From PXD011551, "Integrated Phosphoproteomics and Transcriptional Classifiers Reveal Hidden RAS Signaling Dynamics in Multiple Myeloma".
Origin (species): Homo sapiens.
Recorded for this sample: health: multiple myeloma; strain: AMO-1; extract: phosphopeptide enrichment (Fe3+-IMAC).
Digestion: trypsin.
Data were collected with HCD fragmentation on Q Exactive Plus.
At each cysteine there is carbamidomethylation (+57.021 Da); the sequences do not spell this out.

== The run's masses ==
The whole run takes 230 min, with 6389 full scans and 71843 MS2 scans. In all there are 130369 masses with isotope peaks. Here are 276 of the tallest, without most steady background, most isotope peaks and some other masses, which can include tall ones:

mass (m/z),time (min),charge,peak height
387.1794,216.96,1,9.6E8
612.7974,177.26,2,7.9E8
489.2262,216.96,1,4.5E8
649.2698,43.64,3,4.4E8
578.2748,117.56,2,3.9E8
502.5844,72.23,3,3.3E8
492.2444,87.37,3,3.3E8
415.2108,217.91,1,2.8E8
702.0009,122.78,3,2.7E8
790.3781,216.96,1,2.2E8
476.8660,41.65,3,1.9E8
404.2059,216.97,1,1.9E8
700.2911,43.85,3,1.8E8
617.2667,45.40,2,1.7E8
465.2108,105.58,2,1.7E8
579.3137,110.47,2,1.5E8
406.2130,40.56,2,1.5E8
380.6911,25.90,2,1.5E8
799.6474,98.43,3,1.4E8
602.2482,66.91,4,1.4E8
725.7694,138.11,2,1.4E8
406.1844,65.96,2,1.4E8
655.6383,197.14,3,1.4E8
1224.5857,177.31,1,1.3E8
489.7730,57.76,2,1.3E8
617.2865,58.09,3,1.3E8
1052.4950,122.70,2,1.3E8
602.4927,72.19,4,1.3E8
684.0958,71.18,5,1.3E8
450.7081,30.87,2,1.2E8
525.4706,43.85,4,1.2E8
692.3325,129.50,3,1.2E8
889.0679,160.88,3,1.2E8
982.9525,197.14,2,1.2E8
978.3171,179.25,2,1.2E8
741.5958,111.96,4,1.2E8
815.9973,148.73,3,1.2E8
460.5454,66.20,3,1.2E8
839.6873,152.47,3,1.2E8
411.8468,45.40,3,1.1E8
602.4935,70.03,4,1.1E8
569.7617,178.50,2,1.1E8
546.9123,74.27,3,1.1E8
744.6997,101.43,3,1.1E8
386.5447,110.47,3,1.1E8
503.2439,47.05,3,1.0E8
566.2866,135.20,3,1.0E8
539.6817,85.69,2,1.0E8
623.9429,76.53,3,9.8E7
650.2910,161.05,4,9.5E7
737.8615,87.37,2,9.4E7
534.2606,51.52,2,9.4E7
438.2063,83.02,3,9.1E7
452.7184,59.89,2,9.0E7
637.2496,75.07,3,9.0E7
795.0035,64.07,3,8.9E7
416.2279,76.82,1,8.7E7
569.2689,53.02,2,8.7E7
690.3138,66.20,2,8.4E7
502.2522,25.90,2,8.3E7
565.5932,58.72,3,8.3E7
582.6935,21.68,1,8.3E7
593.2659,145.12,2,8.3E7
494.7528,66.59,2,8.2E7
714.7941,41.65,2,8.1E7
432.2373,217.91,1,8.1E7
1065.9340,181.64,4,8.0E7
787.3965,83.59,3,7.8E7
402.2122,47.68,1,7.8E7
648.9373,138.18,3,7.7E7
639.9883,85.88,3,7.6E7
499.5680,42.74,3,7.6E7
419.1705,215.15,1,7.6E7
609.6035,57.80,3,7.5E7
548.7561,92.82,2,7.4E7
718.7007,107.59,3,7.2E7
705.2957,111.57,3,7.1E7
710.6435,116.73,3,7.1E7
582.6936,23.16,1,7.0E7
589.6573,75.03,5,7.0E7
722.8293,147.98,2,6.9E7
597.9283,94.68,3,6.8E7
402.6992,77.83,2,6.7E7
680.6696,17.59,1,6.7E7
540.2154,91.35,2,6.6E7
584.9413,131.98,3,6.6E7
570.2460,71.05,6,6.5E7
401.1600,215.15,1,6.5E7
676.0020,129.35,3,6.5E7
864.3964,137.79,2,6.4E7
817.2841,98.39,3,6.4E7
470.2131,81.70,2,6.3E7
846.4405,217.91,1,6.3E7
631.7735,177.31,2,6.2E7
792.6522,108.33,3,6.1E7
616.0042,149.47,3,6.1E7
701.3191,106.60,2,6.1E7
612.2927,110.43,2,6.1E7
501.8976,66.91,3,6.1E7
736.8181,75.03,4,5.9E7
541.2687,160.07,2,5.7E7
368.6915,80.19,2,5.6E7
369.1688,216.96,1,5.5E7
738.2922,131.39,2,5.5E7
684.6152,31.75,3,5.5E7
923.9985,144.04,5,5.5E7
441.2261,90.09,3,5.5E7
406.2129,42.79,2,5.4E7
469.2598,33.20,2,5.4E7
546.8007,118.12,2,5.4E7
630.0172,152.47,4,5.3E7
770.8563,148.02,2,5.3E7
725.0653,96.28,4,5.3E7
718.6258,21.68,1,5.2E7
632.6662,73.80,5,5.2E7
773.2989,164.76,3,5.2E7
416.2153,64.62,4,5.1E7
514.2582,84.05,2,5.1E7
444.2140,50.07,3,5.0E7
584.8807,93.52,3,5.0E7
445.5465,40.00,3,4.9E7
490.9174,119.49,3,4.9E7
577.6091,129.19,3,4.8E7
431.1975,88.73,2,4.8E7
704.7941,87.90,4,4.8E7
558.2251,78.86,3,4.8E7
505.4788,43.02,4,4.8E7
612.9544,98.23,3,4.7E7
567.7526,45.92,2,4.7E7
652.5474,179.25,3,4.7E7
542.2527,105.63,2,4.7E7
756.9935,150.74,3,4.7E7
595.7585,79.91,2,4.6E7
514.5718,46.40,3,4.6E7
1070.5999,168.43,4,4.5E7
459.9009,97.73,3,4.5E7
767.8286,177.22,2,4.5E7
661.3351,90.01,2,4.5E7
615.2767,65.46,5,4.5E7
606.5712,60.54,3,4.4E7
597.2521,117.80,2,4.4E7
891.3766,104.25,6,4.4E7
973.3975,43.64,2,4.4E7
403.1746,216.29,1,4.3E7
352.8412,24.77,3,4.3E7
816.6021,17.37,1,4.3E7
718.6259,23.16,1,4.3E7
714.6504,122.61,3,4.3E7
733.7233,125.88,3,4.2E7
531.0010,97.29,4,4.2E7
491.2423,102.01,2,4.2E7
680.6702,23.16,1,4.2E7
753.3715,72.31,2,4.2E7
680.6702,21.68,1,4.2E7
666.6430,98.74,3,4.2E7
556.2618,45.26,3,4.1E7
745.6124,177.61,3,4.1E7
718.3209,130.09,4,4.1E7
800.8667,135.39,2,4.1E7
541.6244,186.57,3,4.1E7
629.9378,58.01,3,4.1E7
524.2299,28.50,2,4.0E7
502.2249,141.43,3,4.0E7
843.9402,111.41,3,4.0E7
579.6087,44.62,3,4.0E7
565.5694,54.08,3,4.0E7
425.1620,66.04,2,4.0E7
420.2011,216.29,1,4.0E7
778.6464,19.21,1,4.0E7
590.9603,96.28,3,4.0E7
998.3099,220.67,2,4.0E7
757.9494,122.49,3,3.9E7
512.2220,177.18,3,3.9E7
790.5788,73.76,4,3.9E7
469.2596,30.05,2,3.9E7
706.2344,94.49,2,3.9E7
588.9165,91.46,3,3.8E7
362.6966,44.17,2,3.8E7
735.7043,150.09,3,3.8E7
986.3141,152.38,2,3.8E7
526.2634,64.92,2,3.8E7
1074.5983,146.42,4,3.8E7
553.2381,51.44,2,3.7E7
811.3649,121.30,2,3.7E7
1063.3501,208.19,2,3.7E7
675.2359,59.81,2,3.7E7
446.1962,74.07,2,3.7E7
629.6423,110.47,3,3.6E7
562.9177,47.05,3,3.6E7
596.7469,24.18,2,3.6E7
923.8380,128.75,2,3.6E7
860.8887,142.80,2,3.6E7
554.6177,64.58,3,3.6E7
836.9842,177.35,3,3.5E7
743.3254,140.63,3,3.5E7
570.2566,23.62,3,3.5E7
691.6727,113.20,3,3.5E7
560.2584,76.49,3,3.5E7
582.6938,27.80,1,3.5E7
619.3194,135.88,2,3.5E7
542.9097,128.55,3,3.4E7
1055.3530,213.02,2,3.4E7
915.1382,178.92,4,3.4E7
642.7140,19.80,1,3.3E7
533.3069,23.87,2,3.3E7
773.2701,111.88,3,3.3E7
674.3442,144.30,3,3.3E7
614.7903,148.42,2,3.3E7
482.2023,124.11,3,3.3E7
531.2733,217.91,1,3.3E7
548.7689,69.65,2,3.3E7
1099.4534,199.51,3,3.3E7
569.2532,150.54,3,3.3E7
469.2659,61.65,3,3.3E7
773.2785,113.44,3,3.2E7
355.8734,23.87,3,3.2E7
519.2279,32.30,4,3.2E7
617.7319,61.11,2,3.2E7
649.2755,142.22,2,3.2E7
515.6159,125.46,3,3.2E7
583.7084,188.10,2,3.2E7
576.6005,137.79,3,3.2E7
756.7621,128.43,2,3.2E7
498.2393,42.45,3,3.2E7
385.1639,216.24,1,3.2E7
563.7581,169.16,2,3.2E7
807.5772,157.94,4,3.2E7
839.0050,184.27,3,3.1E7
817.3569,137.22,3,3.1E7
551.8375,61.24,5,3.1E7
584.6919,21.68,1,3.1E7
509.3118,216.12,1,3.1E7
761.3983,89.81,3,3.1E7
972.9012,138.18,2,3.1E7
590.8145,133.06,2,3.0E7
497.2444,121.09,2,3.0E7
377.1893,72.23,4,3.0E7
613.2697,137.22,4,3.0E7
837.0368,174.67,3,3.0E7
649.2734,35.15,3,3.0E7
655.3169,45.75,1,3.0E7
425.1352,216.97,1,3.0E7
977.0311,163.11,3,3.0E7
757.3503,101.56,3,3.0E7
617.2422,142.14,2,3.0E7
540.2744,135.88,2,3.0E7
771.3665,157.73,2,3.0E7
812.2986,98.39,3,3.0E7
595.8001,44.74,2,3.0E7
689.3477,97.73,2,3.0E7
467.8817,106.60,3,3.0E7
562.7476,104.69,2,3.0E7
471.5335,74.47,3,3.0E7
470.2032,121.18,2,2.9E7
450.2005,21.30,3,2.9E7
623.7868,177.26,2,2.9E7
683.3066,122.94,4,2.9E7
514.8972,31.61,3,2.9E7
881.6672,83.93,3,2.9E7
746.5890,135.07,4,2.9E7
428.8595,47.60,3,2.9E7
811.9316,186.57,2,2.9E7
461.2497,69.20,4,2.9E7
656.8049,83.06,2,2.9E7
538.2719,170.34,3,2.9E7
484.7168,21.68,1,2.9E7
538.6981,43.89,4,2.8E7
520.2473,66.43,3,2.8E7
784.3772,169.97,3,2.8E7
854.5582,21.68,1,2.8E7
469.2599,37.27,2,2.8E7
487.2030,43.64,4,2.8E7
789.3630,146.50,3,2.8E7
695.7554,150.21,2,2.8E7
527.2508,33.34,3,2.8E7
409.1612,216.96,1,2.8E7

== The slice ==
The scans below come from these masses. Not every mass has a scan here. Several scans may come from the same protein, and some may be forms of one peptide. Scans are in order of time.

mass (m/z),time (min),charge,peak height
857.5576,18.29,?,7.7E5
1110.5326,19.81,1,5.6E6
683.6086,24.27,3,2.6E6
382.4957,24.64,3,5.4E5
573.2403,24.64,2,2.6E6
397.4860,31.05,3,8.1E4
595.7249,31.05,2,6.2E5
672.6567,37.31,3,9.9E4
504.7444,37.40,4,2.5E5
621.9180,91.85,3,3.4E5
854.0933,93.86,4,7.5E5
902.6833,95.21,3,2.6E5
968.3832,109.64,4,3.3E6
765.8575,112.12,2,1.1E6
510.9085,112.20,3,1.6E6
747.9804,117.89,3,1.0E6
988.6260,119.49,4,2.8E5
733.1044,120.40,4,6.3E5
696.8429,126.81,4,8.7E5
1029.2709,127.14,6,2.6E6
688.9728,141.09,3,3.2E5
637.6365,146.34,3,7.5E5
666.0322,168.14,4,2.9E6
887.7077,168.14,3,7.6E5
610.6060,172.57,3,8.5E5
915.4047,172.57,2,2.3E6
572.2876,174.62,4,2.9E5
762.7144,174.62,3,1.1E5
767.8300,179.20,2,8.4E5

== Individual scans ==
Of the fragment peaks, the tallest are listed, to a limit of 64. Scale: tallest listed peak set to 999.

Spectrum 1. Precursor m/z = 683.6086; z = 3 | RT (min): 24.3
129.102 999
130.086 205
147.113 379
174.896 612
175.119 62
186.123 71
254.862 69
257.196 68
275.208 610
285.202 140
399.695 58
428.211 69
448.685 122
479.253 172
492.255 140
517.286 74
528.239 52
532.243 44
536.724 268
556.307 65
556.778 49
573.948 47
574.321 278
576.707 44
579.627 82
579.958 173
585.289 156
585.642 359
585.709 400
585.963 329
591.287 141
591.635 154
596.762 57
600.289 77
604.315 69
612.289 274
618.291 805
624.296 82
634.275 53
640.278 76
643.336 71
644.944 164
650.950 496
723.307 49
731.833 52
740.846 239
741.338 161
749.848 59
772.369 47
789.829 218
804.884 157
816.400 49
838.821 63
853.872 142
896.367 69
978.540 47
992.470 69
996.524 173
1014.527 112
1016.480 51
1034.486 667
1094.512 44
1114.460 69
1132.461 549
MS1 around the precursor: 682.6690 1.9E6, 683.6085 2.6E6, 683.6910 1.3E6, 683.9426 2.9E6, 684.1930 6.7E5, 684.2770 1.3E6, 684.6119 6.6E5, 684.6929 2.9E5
Identified fragments: nothing assigned
Hits: none found

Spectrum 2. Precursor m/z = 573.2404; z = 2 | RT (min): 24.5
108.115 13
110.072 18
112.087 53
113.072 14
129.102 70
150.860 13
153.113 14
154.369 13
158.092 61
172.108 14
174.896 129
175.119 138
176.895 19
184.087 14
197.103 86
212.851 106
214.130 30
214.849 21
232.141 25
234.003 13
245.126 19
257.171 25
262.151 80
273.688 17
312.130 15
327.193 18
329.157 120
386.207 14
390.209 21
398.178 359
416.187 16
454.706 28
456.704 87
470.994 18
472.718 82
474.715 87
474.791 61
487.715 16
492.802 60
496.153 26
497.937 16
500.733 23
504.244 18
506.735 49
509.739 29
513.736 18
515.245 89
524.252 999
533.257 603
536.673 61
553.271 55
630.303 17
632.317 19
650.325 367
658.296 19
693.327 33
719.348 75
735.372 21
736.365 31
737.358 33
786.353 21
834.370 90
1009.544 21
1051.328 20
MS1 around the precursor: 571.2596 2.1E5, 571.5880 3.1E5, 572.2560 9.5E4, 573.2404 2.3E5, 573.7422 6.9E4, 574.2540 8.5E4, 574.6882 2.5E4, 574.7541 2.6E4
Identified fragments:
112.09,imm R-NH3
158.09,y1-NH3
175.12,y1
197.10,b2-NH3
214.13,b2
245.13,y2-NH3
262.15,y2
312.13,b3-NH3
329.16,b3
390.21,y3
398.18,b4-H3PO4
496.15,b4
524.25,parent-H3PO4++
553.27,y4
632.32,y5-H2O
650.33,y5
658.30,b6-H3PO4
719.35,y6-H3PO4
786.35,b7-H3PO4
834.37,y7-H3PO4
Hits:
* GRDS[Phospho]PYQSR - high
From: Serine/arginine-rich splicing factor 9 (SRSF9, Q13242)

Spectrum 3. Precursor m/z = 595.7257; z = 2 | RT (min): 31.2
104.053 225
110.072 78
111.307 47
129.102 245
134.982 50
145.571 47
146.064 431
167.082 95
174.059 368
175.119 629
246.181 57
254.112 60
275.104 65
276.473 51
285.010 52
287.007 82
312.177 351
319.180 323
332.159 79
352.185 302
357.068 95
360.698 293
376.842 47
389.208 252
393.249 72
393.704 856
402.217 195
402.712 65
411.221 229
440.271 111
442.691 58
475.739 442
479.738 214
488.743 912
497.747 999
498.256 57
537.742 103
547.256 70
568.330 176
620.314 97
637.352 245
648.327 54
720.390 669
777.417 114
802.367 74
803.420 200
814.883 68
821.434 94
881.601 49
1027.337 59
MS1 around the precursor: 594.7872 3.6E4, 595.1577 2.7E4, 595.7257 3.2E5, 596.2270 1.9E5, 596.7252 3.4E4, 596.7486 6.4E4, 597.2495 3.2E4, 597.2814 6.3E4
Identified fragments:
104.05,imm M
110.07,imm H
146.06,a1
174.06,b1
175.12,y1
275.10,b2
312.18,y2
319.18,y5-H3PO4++
440.27,y3
568.33,y4
637.35,y5-H3PO4
Hits:
* [Acetyl]-MTT[Phospho]S[Phospho]QKHR - fairly high
* [Acetyl]-MT[Phospho]TS[Phospho]QKHR - very low
The site of the modification is ambiguous.
From: Barrier-to-autointegration factor (BANF1, O75531)

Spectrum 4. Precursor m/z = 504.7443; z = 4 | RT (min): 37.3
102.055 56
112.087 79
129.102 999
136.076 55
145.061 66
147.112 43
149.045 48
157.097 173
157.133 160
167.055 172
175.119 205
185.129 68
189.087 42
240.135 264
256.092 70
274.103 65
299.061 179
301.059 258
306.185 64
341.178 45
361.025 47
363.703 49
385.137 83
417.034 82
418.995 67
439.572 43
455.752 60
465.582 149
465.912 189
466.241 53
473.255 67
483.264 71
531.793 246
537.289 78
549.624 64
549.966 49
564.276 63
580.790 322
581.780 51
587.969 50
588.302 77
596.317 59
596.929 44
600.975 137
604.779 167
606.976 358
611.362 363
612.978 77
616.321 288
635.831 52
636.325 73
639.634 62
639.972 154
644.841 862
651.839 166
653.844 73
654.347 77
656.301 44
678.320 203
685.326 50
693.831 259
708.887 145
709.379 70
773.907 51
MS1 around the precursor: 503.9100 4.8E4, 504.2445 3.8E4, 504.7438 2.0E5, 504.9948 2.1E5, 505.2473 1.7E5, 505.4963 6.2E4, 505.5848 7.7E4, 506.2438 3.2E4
Identified fragments:
102.06,imm E
112.09,imm R-NH3
129.10,a2
147.11,y1
157.10,b2
256.09,internal GDT-H2O
274.10,internal GDT
306.19,y5++
483.26,y8-H3PO4++
531.79,y9-H3PO4++
596.32,y10-H3PO4++
611.36,y5
639.63,y16+++
644.84,y11-H3PO4++
693.83,y11++
708.89,y12-H3PO4++
Hits:
* VGDTEKPEPERS[Phospho]PPNRK - high
From: Splicing factor C9orf78 (C9orf78, Q9NZ63)

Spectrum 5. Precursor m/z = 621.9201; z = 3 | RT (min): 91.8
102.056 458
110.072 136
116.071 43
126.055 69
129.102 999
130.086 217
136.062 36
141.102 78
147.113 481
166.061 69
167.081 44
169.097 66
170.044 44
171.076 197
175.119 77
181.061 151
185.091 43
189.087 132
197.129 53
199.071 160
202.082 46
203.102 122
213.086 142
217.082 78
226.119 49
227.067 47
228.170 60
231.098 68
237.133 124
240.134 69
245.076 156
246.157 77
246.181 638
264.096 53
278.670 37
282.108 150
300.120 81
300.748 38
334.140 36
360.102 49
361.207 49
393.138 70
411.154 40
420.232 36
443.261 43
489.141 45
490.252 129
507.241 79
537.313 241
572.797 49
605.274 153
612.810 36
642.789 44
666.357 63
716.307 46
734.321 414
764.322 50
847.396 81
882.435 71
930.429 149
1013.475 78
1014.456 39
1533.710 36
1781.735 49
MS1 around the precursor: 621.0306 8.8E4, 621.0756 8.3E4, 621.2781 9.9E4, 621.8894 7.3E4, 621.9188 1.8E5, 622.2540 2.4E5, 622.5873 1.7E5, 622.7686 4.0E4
Identified fragments:
102.06,a1
129.10,y1-H2O
130.09,y1-NH3
147.11,y1
189.09,a2
199.07,b2-H2O
202.08,internal SN
203.10,internal TE-CO
213.09,internal TE-H2O
217.08,b2
227.07,internal ED-H2O
228.17,y2-H2O
231.10,internal TE
245.08,internal ED
246.18,y2
300.12,b3-H2O
360.10,internal DED
361.21,y3
490.25,y4
605.27,y5
716.31,y6-H2O
734.32,y6
847.40,y7
930.43,y8-H3PO4
Hits:
* ESTESSNTT[Phospho]IEDEDVK - very low
* ESTES[Phospho]SNTTIEDEDVK - very low
* ESTESS[Phospho]NTTIEDEDVK - very low
* ESTESSNT[Phospho]TIEDEDVK - very low
The site of the modification is ambiguous.
From: Calcium/calmodulin-dependent protein kinase type II subunit delta (CAMK2D, Q13557)

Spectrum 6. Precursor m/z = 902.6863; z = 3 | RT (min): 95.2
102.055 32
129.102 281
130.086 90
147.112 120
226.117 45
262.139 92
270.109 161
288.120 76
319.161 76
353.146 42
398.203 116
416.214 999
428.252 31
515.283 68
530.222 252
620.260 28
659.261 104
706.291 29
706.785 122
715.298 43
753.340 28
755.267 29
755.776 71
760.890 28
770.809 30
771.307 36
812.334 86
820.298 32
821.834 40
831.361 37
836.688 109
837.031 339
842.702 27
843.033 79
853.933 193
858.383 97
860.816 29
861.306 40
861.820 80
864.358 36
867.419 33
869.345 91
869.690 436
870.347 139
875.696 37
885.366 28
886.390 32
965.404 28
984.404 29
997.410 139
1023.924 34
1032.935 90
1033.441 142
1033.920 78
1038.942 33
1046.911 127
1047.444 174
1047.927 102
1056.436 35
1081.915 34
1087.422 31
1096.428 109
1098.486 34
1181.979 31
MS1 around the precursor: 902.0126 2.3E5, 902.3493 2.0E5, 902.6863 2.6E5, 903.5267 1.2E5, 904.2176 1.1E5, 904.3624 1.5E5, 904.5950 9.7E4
Identified fragments:
102.06,imm E
129.10,y1-H2O
130.09,y1-NH3
147.11,y1
262.14,y2
270.11,internal PGD
319.16,y3
398.20,y4-H2O
416.21,y4
515.28,y5
530.22,b4
620.26,b10-H3PO4++
659.26,b5
706.29,b12-H3PO4++
755.27,b12++
755.78,b12++ isotope
770.81,b13-H3PO4++
771.31,b13-H3PO4++ isotope
861.31,b14-H2O++
861.82,b14-NH3++
867.42,y9-H3PO4
869.35,parent-H3PO4+++
885.37,b7
965.40,y9
1096.43,y20-H3PO4++
Hits:
* REEDEPEERS[Phospho]GDETPGS[Phospho]EVPGDK with an M+2 precursor - low
* REEDEPEERS[Phospho]GDET[Phospho]PGSEVPGDK with an M+2 precursor - very low
* REEDEPEERSGDET[Phospho]PGS[Phospho]EVPGDK with an M+2 precursor - very low
The site of the modification is ambiguous.
From: Heterogeneous nuclear ribonucleoprotein U-like protein 2 (HNRNPUL2, Q1KMD3)

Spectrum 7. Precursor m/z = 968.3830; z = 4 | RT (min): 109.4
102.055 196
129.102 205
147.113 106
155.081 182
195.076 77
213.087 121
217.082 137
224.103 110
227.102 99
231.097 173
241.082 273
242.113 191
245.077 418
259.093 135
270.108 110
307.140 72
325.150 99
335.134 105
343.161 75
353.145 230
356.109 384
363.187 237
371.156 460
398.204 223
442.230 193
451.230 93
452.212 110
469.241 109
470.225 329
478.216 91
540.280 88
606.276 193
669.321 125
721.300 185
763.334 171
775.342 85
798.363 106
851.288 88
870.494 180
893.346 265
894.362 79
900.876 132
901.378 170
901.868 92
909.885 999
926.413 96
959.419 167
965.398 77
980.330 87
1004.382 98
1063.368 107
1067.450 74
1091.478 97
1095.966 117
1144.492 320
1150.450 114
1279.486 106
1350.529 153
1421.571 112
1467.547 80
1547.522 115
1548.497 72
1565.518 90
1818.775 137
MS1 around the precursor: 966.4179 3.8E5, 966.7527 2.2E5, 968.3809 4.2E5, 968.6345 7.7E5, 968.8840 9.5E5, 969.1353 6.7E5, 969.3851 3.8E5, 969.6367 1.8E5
Identified fragments:
102.06,a1
129.10,y1-H2O
147.11,y1
155.08,internal PG
217.08,internal SE
224.10,internal PGS-H2O
227.10,internal EP
231.10,a2
241.08,b2-H2O
242.11,internal PGS
245.08,internal ED
259.09,b2
270.11,internal PGD
343.16,internal TPGS
356.11,b3-H2O
363.19,y3
371.16,internal PGSE
398.20,internal PGDK
469.24,internal PGDKA
470.23,internal PGSEV
478.22,y4
540.28,internal PGDKAA
606.28,y5
721.30,y6
763.33,y22+++
775.34,y14++
893.35,y8
900.88,y17-H2O++
901.38,y17-NH3++
909.89,y17++
959.42,y18++
1004.38,y9-NH3
1067.45,y20++
1095.97,y21++
1144.49,y22++
1150.45,y10
1279.49,y11
1350.53,y12
1421.57,y13
1565.52,b13-H2O
1818.78,y17
Hits:
* EEDEPEERS[Phospho]GDETPGSEVPGDKAAEEQGDDQDSEK - low
* EEDEPEERSGDET[Phospho]PGSEVPGDKAAEEQGDDQDSEK - low
The site of the modification is ambiguous.
From: Heterogeneous nuclear ribonucleoprotein U-like protein 2 (HNRNPUL2, Q1KMD3)

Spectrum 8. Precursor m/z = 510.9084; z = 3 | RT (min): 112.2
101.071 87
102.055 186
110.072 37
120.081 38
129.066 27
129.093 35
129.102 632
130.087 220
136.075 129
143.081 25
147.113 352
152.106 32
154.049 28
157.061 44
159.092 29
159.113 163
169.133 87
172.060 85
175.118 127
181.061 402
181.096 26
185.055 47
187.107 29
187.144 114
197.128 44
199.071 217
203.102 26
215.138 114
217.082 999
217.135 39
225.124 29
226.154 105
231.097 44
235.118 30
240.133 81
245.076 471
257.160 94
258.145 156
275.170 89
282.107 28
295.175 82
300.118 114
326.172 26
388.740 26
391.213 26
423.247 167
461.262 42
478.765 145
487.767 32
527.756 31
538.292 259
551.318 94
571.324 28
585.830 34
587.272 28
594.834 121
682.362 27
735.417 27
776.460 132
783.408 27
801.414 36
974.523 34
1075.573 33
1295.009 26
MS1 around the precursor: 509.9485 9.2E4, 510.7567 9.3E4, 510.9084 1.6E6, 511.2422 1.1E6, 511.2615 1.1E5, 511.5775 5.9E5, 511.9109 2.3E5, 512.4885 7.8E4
Identified fragments:
101.07,imm Q
102.06,imm E
129.10,y1-H2O
130.09,y1-NH3
136.08,imm Y
147.11,y1
187.14,internal LT-CO
197.13,internal LT-H2O
203.10,internal TE-CO
215.14,internal LT
217.08,a2
226.15,internal PK
231.10,internal TE
245.08,b2
257.16,y2-H2O
258.15,y2-NH3
275.17,y2
388.74,y6++
423.25,y7-H3PO4++
487.77,y8-H3PO4++
527.76,y8-H2O++
538.29,y9-H3PO4++
551.32,y4
587.27,y9++
594.83,y10-H3PO4++
776.46,y6
974.52,y8-H3PO4
1075.57,y9-H3PO4
Hits:
* DELTES[Phospho]PKYIQK - high
From: SERPINE1 mRNA-binding protein 1 (SERBP1, Q8NC51)

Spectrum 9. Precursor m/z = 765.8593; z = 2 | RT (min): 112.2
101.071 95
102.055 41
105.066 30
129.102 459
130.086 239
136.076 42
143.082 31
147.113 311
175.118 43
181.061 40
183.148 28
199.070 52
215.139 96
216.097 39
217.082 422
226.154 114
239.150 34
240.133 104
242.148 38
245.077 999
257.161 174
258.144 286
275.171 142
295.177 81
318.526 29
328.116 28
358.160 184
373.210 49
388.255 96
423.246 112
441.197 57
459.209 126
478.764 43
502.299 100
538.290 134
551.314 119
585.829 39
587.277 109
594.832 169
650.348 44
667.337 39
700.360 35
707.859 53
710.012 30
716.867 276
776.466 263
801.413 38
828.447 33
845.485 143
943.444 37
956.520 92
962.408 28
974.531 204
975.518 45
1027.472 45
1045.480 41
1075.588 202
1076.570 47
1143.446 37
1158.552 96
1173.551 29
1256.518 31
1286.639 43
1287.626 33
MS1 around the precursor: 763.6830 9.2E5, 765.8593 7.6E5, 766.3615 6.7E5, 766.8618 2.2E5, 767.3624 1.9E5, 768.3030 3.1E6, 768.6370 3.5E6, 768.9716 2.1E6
Same neutral mass as scan 8, in a different charge state and at about the same time. The peaks in common include that scan's b2, y1, y2, y4, y6 and y9++.
Identified fragments:
101.07,imm Q
102.06,imm E
129.10,y1-H2O
130.09,y1-NH3
136.08,imm Y
147.11,y1
215.14,internal LT
217.08,a2
226.15,internal PK
242.15,internal IQ
245.08,b2
257.16,y2-H2O
258.14,y2-NH3
275.17,y2
358.16,b3
388.26,y3
423.25,y7-H3PO4++
441.20,b4-H2O
459.21,b4
502.30,internal PKYI
538.29,y9-H3PO4++
551.31,y4
587.28,y9++
594.83,y10-H3PO4++
716.87,parent-H3PO4++
776.47,y6
845.49,y7-H3PO4
974.53,y8-H3PO4
1045.48,b9-H3PO4
1173.55,y9
1286.64,y10
Hits:
* DELTES[Phospho]PKYIQK - high
From: SERPINE1 mRNA-binding protein 1 (SERBP1, Q8NC51)

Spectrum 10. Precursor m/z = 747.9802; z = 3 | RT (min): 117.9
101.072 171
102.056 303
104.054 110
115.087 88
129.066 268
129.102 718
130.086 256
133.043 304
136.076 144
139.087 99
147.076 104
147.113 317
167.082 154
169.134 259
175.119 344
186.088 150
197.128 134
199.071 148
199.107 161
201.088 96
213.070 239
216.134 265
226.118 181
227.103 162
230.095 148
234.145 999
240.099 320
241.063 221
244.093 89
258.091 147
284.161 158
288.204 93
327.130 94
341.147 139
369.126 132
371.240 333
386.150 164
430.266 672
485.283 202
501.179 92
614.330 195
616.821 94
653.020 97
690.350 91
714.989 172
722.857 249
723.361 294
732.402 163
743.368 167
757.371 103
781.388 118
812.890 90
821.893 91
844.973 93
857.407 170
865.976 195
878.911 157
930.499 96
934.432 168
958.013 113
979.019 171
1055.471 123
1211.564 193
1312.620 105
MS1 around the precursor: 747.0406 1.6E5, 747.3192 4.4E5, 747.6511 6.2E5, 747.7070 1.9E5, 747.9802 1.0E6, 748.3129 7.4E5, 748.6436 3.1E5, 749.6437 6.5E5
Identified fragments:
101.07,imm Q
102.06,a1
175.12,y1
240.10,b2-H2O
327.13,b3-H2O
341.15,internal ENP
371.24,y3
485.28,y4
614.33,y5
743.37,y6
857.41,y7
1055.47,y9-H3PO4
1211.56,y11-H3PO4
1312.62,y12-H3PO4
Hits:
* EQSSEAAETGVS[Phospho]ENEENPVR - fairly high
From: Sister chromatid cohesion protein PDS5 homolog A (PDS5A, Q29RF7)

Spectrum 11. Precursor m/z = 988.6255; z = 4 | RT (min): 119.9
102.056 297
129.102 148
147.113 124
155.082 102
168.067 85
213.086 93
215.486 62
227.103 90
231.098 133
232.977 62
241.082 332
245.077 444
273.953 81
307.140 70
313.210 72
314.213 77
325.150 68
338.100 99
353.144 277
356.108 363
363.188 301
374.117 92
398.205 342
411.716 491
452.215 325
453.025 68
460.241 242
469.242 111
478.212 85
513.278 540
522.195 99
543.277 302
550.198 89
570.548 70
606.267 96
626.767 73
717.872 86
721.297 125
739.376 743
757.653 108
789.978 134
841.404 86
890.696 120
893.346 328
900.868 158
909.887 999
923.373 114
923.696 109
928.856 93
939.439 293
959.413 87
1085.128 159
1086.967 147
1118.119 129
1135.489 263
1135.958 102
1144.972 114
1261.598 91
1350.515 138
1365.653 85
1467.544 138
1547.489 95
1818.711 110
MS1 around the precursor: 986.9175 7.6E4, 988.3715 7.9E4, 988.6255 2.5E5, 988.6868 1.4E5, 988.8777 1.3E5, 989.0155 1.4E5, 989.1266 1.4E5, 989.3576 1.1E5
Identified fragments:
102.06,a1
129.10,y1-H2O
147.11,y1
231.10,a2
241.08,b2-H2O
356.11,b3-H2O
363.19,y3
374.12,b3
469.24,internal PGDKA
478.21,y4
606.27,y5
721.30,y6
789.98,y22+++
893.35,y8
900.87,y17-H2O++
909.89,y17++
959.41,y18++
1086.97,y21-H3PO4++
1135.49,y22-H3PO4++
1135.96,y21++
1350.52,y12
Hits:
* EEDEPEERSGDET[Phospho]PGS[Phospho]EVPGDKAAEEQGDDQDSEK with an M+1 precursor - low
* EEDEPEERS[Phospho]GDETPGS[Phospho]EVPGDKAAEEQGDDQDSEK with an M+1 precursor - low
* EEDEPEERS[Phospho]GDET[Phospho]PGSEVPGDKAAEEQGDDQDSEK with an M+1 precursor - very low
The site of the modification is ambiguous.
From: Heterogeneous nuclear ribonucleoprotein U-like protein 2 (HNRNPUL2, Q1KMD3)

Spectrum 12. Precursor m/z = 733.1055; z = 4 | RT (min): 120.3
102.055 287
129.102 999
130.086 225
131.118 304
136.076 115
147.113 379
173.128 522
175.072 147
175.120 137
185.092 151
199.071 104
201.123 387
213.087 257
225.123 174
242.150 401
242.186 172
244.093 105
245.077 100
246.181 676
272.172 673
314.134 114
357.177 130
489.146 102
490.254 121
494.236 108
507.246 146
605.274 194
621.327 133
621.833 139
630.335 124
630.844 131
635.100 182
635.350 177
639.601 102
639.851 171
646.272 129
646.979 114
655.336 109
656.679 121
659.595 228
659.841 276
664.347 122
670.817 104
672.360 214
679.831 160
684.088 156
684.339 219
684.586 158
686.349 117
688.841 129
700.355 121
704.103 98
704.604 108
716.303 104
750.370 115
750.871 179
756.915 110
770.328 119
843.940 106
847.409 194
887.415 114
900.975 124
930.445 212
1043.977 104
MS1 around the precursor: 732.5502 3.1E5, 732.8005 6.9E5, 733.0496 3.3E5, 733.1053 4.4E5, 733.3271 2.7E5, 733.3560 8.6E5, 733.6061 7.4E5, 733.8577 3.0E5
Identified fragments:
102.06,imm E
129.10,y1-H2O
130.09,y1-NH3
147.11,y1
173.13,a2
201.12,b2
246.18,y2
489.15,internal EDED
490.25,y4
605.27,y5
716.30,y6-H2O
756.92,b14++
843.94,b16++
847.41,y7
900.98,b17++
930.45,y8-H3PO4
Hits:
* SLLKKPDGVKESTESSNTT[Phospho]IEDEDVK - medium
* SLLKKPDGVKESTESSNT[Phospho]TIEDEDVK - very low
The site of the modification is ambiguous.
From: Calcium/calmodulin-dependent protein kinase type II subunit delta (CAMK2D, Q13557), if the peptide is right

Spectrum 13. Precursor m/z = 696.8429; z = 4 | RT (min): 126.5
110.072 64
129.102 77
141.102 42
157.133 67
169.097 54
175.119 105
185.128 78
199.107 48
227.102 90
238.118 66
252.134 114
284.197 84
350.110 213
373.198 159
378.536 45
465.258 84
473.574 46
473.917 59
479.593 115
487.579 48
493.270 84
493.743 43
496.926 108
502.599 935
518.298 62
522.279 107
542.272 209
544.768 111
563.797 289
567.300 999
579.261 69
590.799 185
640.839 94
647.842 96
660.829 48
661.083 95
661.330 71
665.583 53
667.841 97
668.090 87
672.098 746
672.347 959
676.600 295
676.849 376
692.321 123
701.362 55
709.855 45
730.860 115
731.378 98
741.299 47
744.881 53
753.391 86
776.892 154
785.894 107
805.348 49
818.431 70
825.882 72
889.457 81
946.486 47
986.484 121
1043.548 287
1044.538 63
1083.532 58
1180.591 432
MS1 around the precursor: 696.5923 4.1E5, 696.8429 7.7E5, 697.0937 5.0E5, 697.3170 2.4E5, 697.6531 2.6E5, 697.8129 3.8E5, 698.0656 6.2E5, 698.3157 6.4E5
Identified fragments:
175.12,y1
493.74,y7++
542.27,y8++
590.80,y9++
672.10,parent-H3PO4++++
672.35,parent-H3PO4++++ isotope
818.43,y13++
986.48,y7
1083.53,y8
1180.59,y9
Hits:
* YDEFKFGCTSLRVPPDLLY[Phospho]QVR with an M+1 precursor - low
From: DNA polymerase zeta catalytic subunit (REV3L, O60673), if the peptide is right

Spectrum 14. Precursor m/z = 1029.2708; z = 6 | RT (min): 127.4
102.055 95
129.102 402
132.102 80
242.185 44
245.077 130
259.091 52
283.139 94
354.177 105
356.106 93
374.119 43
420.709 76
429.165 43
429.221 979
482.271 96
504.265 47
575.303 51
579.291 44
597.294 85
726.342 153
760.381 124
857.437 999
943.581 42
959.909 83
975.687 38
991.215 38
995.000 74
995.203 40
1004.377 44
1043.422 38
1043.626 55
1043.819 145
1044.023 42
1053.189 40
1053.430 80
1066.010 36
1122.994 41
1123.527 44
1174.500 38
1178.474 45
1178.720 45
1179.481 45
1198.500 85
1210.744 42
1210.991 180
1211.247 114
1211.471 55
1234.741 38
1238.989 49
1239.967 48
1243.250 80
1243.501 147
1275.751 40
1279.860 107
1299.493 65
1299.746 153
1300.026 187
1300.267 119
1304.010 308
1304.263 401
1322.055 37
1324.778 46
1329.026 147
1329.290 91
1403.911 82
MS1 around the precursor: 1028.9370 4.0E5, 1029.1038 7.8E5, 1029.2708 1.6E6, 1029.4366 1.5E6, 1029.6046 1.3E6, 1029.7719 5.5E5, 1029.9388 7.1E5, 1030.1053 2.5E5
Identified fragments: nothing assigned
Hits: unidentified

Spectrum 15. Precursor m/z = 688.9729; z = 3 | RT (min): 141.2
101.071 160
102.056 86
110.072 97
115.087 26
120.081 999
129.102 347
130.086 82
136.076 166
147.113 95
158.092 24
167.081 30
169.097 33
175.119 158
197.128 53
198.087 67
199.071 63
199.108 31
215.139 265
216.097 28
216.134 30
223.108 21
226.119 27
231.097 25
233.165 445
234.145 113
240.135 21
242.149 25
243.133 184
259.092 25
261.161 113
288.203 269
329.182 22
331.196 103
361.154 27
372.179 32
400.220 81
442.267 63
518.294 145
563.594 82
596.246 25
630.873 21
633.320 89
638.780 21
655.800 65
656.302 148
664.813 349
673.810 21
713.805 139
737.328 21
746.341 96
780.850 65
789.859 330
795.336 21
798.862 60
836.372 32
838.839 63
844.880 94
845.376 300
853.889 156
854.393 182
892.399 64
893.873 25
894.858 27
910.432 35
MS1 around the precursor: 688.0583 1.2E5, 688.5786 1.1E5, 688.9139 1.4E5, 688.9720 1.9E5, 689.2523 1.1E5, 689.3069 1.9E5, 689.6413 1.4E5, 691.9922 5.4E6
Identified fragments:
101.07,imm Q
102.06,imm E
120.08,imm F
136.08,imm Y
158.09,y1-NH3
175.12,y1
198.09,internal QS-H2O
215.14,internal EL-CO
216.10,internal QS
231.10,internal TE
233.17,a2
242.15,internal LQ
243.13,internal EL
261.16,b2
288.20,y2
329.18,internal LQS
400.22,y3-NH3
518.29,y4
633.32,y5
664.81,y13-H3PO4++
713.81,y13++
746.34,y14-H3PO4++
789.86,y15-H3PO4++
795.34,y14++
838.84,y15++
853.89,y16-H3PO4++
854.39,y16-H3PO4++ isotope
892.40,y8
893.87,y16-H2O++
910.43,y17-H3PO4++
Hits:
* FLQSYPGRGS[Phospho]GSDDTELR - fairly high
* FLQSYPGRGSGS[Phospho]DDTELR - very low
The site of the modification is ambiguous.
From: Protein CASP (CUX1, Q13948)

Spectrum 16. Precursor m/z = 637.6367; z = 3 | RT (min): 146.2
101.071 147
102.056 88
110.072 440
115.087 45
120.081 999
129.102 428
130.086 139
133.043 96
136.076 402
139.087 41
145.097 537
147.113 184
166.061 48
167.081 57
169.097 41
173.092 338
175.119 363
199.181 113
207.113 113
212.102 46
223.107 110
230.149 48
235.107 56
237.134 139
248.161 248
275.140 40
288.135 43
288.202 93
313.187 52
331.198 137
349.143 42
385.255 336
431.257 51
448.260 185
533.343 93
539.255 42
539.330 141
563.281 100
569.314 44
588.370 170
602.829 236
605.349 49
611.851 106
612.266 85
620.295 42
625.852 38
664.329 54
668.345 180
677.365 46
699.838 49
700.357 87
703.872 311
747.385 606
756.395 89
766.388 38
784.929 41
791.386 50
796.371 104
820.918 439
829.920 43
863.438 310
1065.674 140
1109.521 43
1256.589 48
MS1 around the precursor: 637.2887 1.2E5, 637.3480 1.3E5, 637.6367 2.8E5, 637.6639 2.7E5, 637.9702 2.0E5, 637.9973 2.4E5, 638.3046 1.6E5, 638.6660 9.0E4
Identified fragments:
101.07,imm Q
120.08,imm F
145.10,a2
173.09,b2
175.12,y1
207.11,internal FS-CO
212.10,internal NP
235.11,internal FS
288.20,y2
385.26,y3
431.26,y8-H3PO4++
602.83,y11-H3PO4++
668.35,y12-H3PO4++
703.87,y13-H3PO4++
747.39,y14-H3PO4++
796.37,y14++
820.92,y15-H3PO4++
Hits:
* TAFSAMTQNPRPGS[Phospho]PLR - high
From: DNA polymerase zeta catalytic subunit (REV3L, O60673)

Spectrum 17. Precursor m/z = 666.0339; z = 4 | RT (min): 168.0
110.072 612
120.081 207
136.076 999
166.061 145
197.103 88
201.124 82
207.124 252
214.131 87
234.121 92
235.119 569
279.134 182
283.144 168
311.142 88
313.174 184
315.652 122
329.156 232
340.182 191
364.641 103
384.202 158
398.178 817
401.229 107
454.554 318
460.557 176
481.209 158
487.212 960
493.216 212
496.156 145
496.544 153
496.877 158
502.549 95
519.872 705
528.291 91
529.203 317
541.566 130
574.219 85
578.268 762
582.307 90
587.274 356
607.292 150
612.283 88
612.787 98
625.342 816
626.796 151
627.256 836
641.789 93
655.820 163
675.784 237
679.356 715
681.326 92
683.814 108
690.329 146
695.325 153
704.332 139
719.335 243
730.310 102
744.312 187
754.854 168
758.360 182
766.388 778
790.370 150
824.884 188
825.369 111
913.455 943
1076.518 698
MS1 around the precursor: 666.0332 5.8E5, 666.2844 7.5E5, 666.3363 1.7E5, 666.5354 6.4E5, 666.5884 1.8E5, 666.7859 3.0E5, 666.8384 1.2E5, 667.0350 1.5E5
Against scan 2, the neutral mass is about 1515.64 Da heavier. The peaks in common include scan 2's b2, b3 and b4.
Identified fragments:
110.07,imm H
120.08,imm F
136.08,imm Y
197.10,b2-NH3
207.12,internal PH-CO
214.13,b2
235.12,internal PH
279.13,y2
283.14,y4-NH3++
329.16,b3
340.18,y5++
398.18,b4-H3PO4
401.23,internal PFR
493.22,y11+++
496.16,b4
529.20,b13+++
582.31,y4
607.29,y9++
627.26,b11-H3PO4++
655.82,y10++
675.78,b12-H3PO4++
679.36,y5
690.33,y11-H3PO4++
730.31,y11-H2O++
744.31,b13-H3PO4++
766.39,y6
913.46,y7
1076.52,y8
Hits:
* GRDS[Phospho]PYQSRGS[Phospho]PHYFSPFRPY - medium
* GRDS[Phospho]PYQS[Phospho]RGSPHYFSPFRPY - very low
* GRDS[Phospho]PY[Phospho]QSRGSPHYFSPFRPY - very low
The site of the modification is ambiguous.
From: Serine/arginine-rich splicing factor 9 (SRSF9, Q13242)

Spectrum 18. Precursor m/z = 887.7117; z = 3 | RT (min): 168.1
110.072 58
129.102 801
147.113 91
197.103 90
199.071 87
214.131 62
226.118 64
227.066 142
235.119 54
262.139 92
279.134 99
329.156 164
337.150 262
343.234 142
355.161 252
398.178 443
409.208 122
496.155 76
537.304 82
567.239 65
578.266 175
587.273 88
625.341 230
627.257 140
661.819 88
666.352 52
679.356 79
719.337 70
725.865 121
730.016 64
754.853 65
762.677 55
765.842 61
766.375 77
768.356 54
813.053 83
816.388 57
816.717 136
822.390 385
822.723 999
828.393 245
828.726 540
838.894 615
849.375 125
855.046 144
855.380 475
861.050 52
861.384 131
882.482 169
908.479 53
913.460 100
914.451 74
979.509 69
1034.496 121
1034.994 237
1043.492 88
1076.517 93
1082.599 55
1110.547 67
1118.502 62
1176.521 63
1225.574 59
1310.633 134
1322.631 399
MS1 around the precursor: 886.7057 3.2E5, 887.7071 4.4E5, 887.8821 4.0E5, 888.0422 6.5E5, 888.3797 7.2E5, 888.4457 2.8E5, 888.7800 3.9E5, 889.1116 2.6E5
Relative to scan 2, the neutral mass is about 1515.65 Da heavier. Shared peaks include that scan's b2, b3 and b4.
Identified fragments:
110.07,imm H
197.10,b2-NH3
214.13,b2
279.13,y2
329.16,b3
398.18,b4-H3PO4
496.16,b4
627.26,b11-H3PO4++
679.36,y5
855.05,parent-H3PO4+++
913.46,y7
1034.50,y17-H3PO4++
1034.99,y17-H3PO4++ isotope
1076.52,y8
1310.63,y10
Hits:
* GRDS[Phospho]PYQSRGS[Phospho]PHYFSPFRPY - medium
* GRDS[Phospho]PYQS[Phospho]RGSPHYFSPFRPY - very low
The site of the modification is ambiguous.
From: Serine/arginine-rich splicing factor 9 (SRSF9, Q13242)

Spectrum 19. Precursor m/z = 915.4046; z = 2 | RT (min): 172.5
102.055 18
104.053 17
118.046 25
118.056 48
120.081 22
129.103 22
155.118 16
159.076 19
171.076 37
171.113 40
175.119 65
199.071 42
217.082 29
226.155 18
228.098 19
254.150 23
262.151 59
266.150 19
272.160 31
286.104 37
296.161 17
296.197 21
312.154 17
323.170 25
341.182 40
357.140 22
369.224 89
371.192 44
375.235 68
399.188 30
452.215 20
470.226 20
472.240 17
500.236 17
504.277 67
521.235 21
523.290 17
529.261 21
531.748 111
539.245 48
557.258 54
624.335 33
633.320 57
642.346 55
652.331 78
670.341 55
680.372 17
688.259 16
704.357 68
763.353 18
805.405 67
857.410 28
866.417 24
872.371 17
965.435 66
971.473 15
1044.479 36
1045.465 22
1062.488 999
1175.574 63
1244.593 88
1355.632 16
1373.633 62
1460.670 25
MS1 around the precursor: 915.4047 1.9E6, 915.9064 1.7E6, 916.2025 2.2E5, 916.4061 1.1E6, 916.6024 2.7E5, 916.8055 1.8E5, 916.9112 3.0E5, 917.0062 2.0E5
Identified fragments:
102.06,imm E
159.08,internal GT
171.11,b2
175.12,y1
199.07,internal SE-H2O
217.08,internal SE
254.15,b3-H2O
262.15,y2
272.16,b3
341.18,b4-H2O
375.24,y3
470.23,b5-H2O
504.28,y4
531.75,y9++
557.26,b6-H3PO4
633.32,y5
670.34,b7-H3PO4
688.26,internal PCTAEE
704.36,y6
805.41,y7
866.42,parent-H3PO4++
965.44,y8
1044.48,y9-H2O
1045.47,y9-NH3
1062.49,y9
1175.57,y10
1244.59,y11-H3PO4
1373.63,y12-H3PO4
1460.67,y13-H3PO4
Hits:
* LGTSES[Phospho]LPCTAEELSR - fairly high
* LGTS[Phospho]ESLPCTAEELSR - very low
The site of the modification is ambiguous.
From: Serine/threonine-protein kinase D2 (PRKD2, Q9BZL6)

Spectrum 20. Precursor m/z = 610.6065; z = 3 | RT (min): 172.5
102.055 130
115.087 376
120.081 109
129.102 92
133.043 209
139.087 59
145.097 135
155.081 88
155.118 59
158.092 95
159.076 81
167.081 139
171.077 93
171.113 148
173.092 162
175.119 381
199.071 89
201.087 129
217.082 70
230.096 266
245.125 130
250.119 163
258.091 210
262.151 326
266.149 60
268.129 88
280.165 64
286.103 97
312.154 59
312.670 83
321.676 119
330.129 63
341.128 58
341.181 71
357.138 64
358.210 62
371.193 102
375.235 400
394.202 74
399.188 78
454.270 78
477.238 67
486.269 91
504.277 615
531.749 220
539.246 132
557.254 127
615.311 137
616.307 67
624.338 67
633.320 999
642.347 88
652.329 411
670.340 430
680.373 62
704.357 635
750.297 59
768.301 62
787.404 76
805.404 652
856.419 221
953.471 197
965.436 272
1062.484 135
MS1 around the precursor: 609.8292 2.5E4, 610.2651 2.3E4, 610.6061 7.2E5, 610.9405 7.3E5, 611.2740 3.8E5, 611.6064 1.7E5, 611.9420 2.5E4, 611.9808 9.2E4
Identified fragments:
102.06,imm E
133.04,imm C(cam)
145.10,internal TA-CO
155.08,internal TA-H2O
158.09,y1-NH3
159.08,internal GT
171.11,b2
173.09,internal TA
175.12,y1
199.07,internal SE-H2O
201.09,internal AE
217.08,internal SE
230.10,internal PC-CO
245.13,y2-NH3
258.09,internal PC
262.15,y2
330.13,internal AEE
341.18,b4-H2O
358.21,y3-NH3
375.24,y3
394.20,y7-H2O++
486.27,y4-H2O
504.28,y4
531.75,y9++
557.25,b6-H3PO4
615.31,y5-H2O
633.32,y5
670.34,b7-H3PO4
704.36,y6
805.40,y7
965.44,y8
1062.48,y9
Hits:
* LGTSES[Phospho]LPCTAEELSR - low
* LGTS[Phospho]ESLPCTAEELSR - low
* LGT[Phospho]SESLPCTAEELSR - very low
The site of the modification is ambiguous.
From: Serine/threonine-protein kinase D2 (PRKD2, Q9BZL6)

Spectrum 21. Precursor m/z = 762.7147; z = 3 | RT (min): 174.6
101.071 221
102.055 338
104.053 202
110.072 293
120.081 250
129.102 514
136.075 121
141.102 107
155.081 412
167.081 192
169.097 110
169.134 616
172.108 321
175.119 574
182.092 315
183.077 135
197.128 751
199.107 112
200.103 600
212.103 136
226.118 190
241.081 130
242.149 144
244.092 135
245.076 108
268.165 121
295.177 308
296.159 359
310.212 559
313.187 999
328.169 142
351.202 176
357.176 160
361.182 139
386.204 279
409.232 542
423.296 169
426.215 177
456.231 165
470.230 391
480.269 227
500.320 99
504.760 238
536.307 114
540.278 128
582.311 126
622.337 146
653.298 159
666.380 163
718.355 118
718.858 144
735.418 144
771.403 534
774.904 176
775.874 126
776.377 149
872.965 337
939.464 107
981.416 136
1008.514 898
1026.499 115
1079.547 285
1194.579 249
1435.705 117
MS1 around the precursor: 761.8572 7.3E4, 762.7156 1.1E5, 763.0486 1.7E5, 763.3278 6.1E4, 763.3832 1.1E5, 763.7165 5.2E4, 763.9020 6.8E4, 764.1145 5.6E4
Identified fragments:
101.07,a1
104.05,imm M
110.07,imm H
141.10,internal AP-CO
155.08,internal PG
169.10,internal AP
169.13,internal PV-CO
172.11,a2
175.12,y1
182.09,b2-H2O
183.08,b2-NH3
197.13,internal PV
200.10,b2
226.12,internal APG
242.15,internal LQ
244.09,internal QD
295.18,b3-H2O
296.16,b3-NH3
310.21,internal PVI
313.19,b3
328.17,internal MPV
357.18,internal LQD
386.20,y7++
409.23,y3
423.30,internal PVIL
426.22,b4-H2O
456.23,y9-H3PO4++
480.27,y4
504.76,y10-H3PO4++
540.28,y11-H3PO4++
622.34,b6-H2O
666.38,internal PVILQD
718.36,y14-H3PO4++
718.86,y14-H3PO4++ isotope
735.42,b7-H2O
771.40,y7
774.90,y15-H3PO4++
872.97,y17-H3PO4++
939.46,b18++
1008.51,y10-H3PO4
1079.55,y20++
1194.58,y12-H3PO4
1435.71,y14-H3PO4
Hits:
* QALMPVILQDAPS[Phospho]APGHAPHR - high
From: Serine/threonine-protein kinase D2 (PRKD2, Q9BZL6)

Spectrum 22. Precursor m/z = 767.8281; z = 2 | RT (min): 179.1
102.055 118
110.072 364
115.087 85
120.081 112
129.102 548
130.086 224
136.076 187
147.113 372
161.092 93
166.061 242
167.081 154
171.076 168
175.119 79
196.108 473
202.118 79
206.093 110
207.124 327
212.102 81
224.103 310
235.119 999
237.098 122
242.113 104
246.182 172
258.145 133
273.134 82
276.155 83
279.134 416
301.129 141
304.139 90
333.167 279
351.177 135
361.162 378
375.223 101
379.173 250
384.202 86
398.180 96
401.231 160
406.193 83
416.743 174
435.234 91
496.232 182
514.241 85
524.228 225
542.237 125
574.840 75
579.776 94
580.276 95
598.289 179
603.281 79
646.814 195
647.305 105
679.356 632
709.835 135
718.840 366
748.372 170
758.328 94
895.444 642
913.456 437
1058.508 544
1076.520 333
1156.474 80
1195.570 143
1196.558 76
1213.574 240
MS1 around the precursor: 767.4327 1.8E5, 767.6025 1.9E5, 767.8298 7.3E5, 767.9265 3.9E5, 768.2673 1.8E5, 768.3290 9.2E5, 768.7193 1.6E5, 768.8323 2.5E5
Identified fragments:
110.07,imm H
120.08,imm F
136.08,imm Y
207.12,internal PH-CO
224.10,b3-H2O
235.12,internal PH
242.11,b3
273.13,internal HY-CO
279.13,y2
301.13,internal HY
351.18,a4
361.16,b4-H2O
379.17,b4
398.18,internal PHY
401.23,internal PFR
435.23,y3
514.24,a5
524.23,b5-H2O
542.24,b5
579.78,b10-H3PO4++
580.28,b10-H3PO4++ isotope
598.29,y9-H3PO4++
646.81,y10-H3PO4++
679.36,y5
718.84,parent-H3PO4++
748.37,y6-H3PO4
758.33,b7-H3PO4
895.44,y7-H3PO4
1058.51,y8-H3PO4
1195.57,y9-H3PO4
Hits:
* GSPHYFS[Phospho]PFRPY - high
From: Serine/arginine-rich splicing factor 9 (SRSF9, Q13242)

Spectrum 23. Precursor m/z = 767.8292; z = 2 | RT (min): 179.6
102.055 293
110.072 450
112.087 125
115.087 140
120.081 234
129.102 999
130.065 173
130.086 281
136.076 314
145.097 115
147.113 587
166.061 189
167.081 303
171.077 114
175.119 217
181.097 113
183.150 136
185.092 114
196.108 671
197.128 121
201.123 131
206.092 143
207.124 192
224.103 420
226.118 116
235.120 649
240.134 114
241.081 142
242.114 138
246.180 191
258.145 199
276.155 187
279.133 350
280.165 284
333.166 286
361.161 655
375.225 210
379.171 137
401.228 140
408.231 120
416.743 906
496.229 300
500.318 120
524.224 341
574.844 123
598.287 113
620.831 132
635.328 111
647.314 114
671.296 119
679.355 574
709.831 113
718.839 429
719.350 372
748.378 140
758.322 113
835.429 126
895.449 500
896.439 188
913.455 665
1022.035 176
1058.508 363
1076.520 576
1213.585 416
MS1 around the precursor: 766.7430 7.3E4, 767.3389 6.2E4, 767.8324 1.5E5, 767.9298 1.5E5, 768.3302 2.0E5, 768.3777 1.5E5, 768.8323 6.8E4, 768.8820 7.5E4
The same precursor as scan 22 and at about the same time. Shared peaks include scan 22's b3, b4, y2 and y5.
Identified fragments:
110.07,imm H
112.09,imm R-NH3
120.08,imm F
136.08,imm Y
224.10,b3-H2O
242.11,b3
279.13,y2
361.16,b4-H2O
379.17,b4
401.23,internal PFR
524.22,b5-H2O
598.29,y9-H3PO4++
671.30,b6-H2O
679.36,y5
718.84,parent-H3PO4++
748.38,y6-H3PO4
758.32,b7-H3PO4
895.45,y7-H3PO4
1058.51,y8-H3PO4
Hits:
* GSPHYFS[Phospho]PFRPY - medium
* GS[Phospho]PHYFSPFRPY - very low
The site of the modification is ambiguous.
From: Serine/arginine-rich splicing factor 9 (SRSF9, Q13242)

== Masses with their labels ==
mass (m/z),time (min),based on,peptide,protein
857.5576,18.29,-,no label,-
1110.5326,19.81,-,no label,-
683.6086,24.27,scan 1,no label,-
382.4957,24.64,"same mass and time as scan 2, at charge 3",GRDS[Phospho]PYQSR,SRSF9
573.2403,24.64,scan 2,GRDS[Phospho]PYQSR,SRSF9
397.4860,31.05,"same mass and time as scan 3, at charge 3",[Acetyl]-MTT[Phospho]S[Phospho]QKHR (site uncertain),BANF1
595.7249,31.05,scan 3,[Acetyl]-MTT[Phospho]S[Phospho]QKHR (site uncertain),BANF1
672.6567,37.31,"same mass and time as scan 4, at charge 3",VGDTEKPEPERS[Phospho]PPNRK,C9orf78
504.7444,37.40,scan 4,VGDTEKPEPERS[Phospho]PPNRK,C9orf78
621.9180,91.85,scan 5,ESTESSNTT[Phospho]IEDEDVK (site uncertain),CAMK2D
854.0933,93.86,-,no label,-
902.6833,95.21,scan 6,REEDEPEERS[Phospho]GDETPGS[Phospho]EVPGDK with an M+2 precursor (site uncertain),HNRNPUL2
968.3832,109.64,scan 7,EEDEPEERS[Phospho]GDETPGSEVPGDKAAEEQGDDQDSEK (site uncertain),HNRNPUL2
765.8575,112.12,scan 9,DELTES[Phospho]PKYIQK,SERBP1
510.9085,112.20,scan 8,DELTES[Phospho]PKYIQK,SERBP1
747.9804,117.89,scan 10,EQSSEAAETGVS[Phospho]ENEENPVR,PDS5A
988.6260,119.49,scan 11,EEDEPEERSGDET[Phospho]PGS[Phospho]EVPGDKAAEEQGDDQDSEK with an M+1 precursor (site uncertain),HNRNPUL2
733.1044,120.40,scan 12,SLLKKPDGVKESTESSNTT[Phospho]IEDEDVK (uncertain),"CAMK2D, if the peptide is right"
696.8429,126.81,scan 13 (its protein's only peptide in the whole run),YDEFKFGCTSLRVPPDLLY[Phospho]QVR with an M+1 precursor (uncertain),"REV3L, if the peptide is right (rests on one peptide)"
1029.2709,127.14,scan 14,no label,-
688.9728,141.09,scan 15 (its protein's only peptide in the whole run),FLQSYPGRGS[Phospho]GSDDTELR (site uncertain),CUX1 (rests on one peptide)
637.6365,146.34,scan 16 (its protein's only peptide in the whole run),TAFSAMTQNPRPGS[Phospho]PLR,REV3L (rests on one peptide)
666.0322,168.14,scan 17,GRDS[Phospho]PYQSRGS[Phospho]PHYFSPFRPY (site uncertain),SRSF9
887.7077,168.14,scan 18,GRDS[Phospho]PYQSRGS[Phospho]PHYFSPFRPY (site uncertain),SRSF9
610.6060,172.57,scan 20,LGTSES[Phospho]LPCTAEELSR (site uncertain),PRKD2
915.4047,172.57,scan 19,LGTSES[Phospho]LPCTAEELSR (site uncertain),PRKD2
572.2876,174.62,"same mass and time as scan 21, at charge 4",QALMPVILQDAPS[Phospho]APGHAPHR,PRKD2
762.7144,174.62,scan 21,QALMPVILQDAPS[Phospho]APGHAPHR,PRKD2
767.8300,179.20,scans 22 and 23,GSPHYFS[Phospho]PFRPY,SRSF9

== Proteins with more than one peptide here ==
- Scans 2, 17, 18, 22 and 23: 3 peptides of Serine/arginine-rich splicing factor 9 (SRSF9, Q13242). These scans cover residues 201-221 of its 221 residues.
- Scans 6, 7 and 11: 2 peptides of Heterogeneous nuclear ribonucleoprotein U-like protein 2 (HNRNPUL2, Q1KMD3). These scans cover residues 152-187 of its 747 residues.
- Scans 19, 20 and 21: 2 peptides of Serine/threonine-protein kinase D2 (PRKD2, Q9BZL6). These scans cover residues 209-224 and 506-526 of its 878 residues.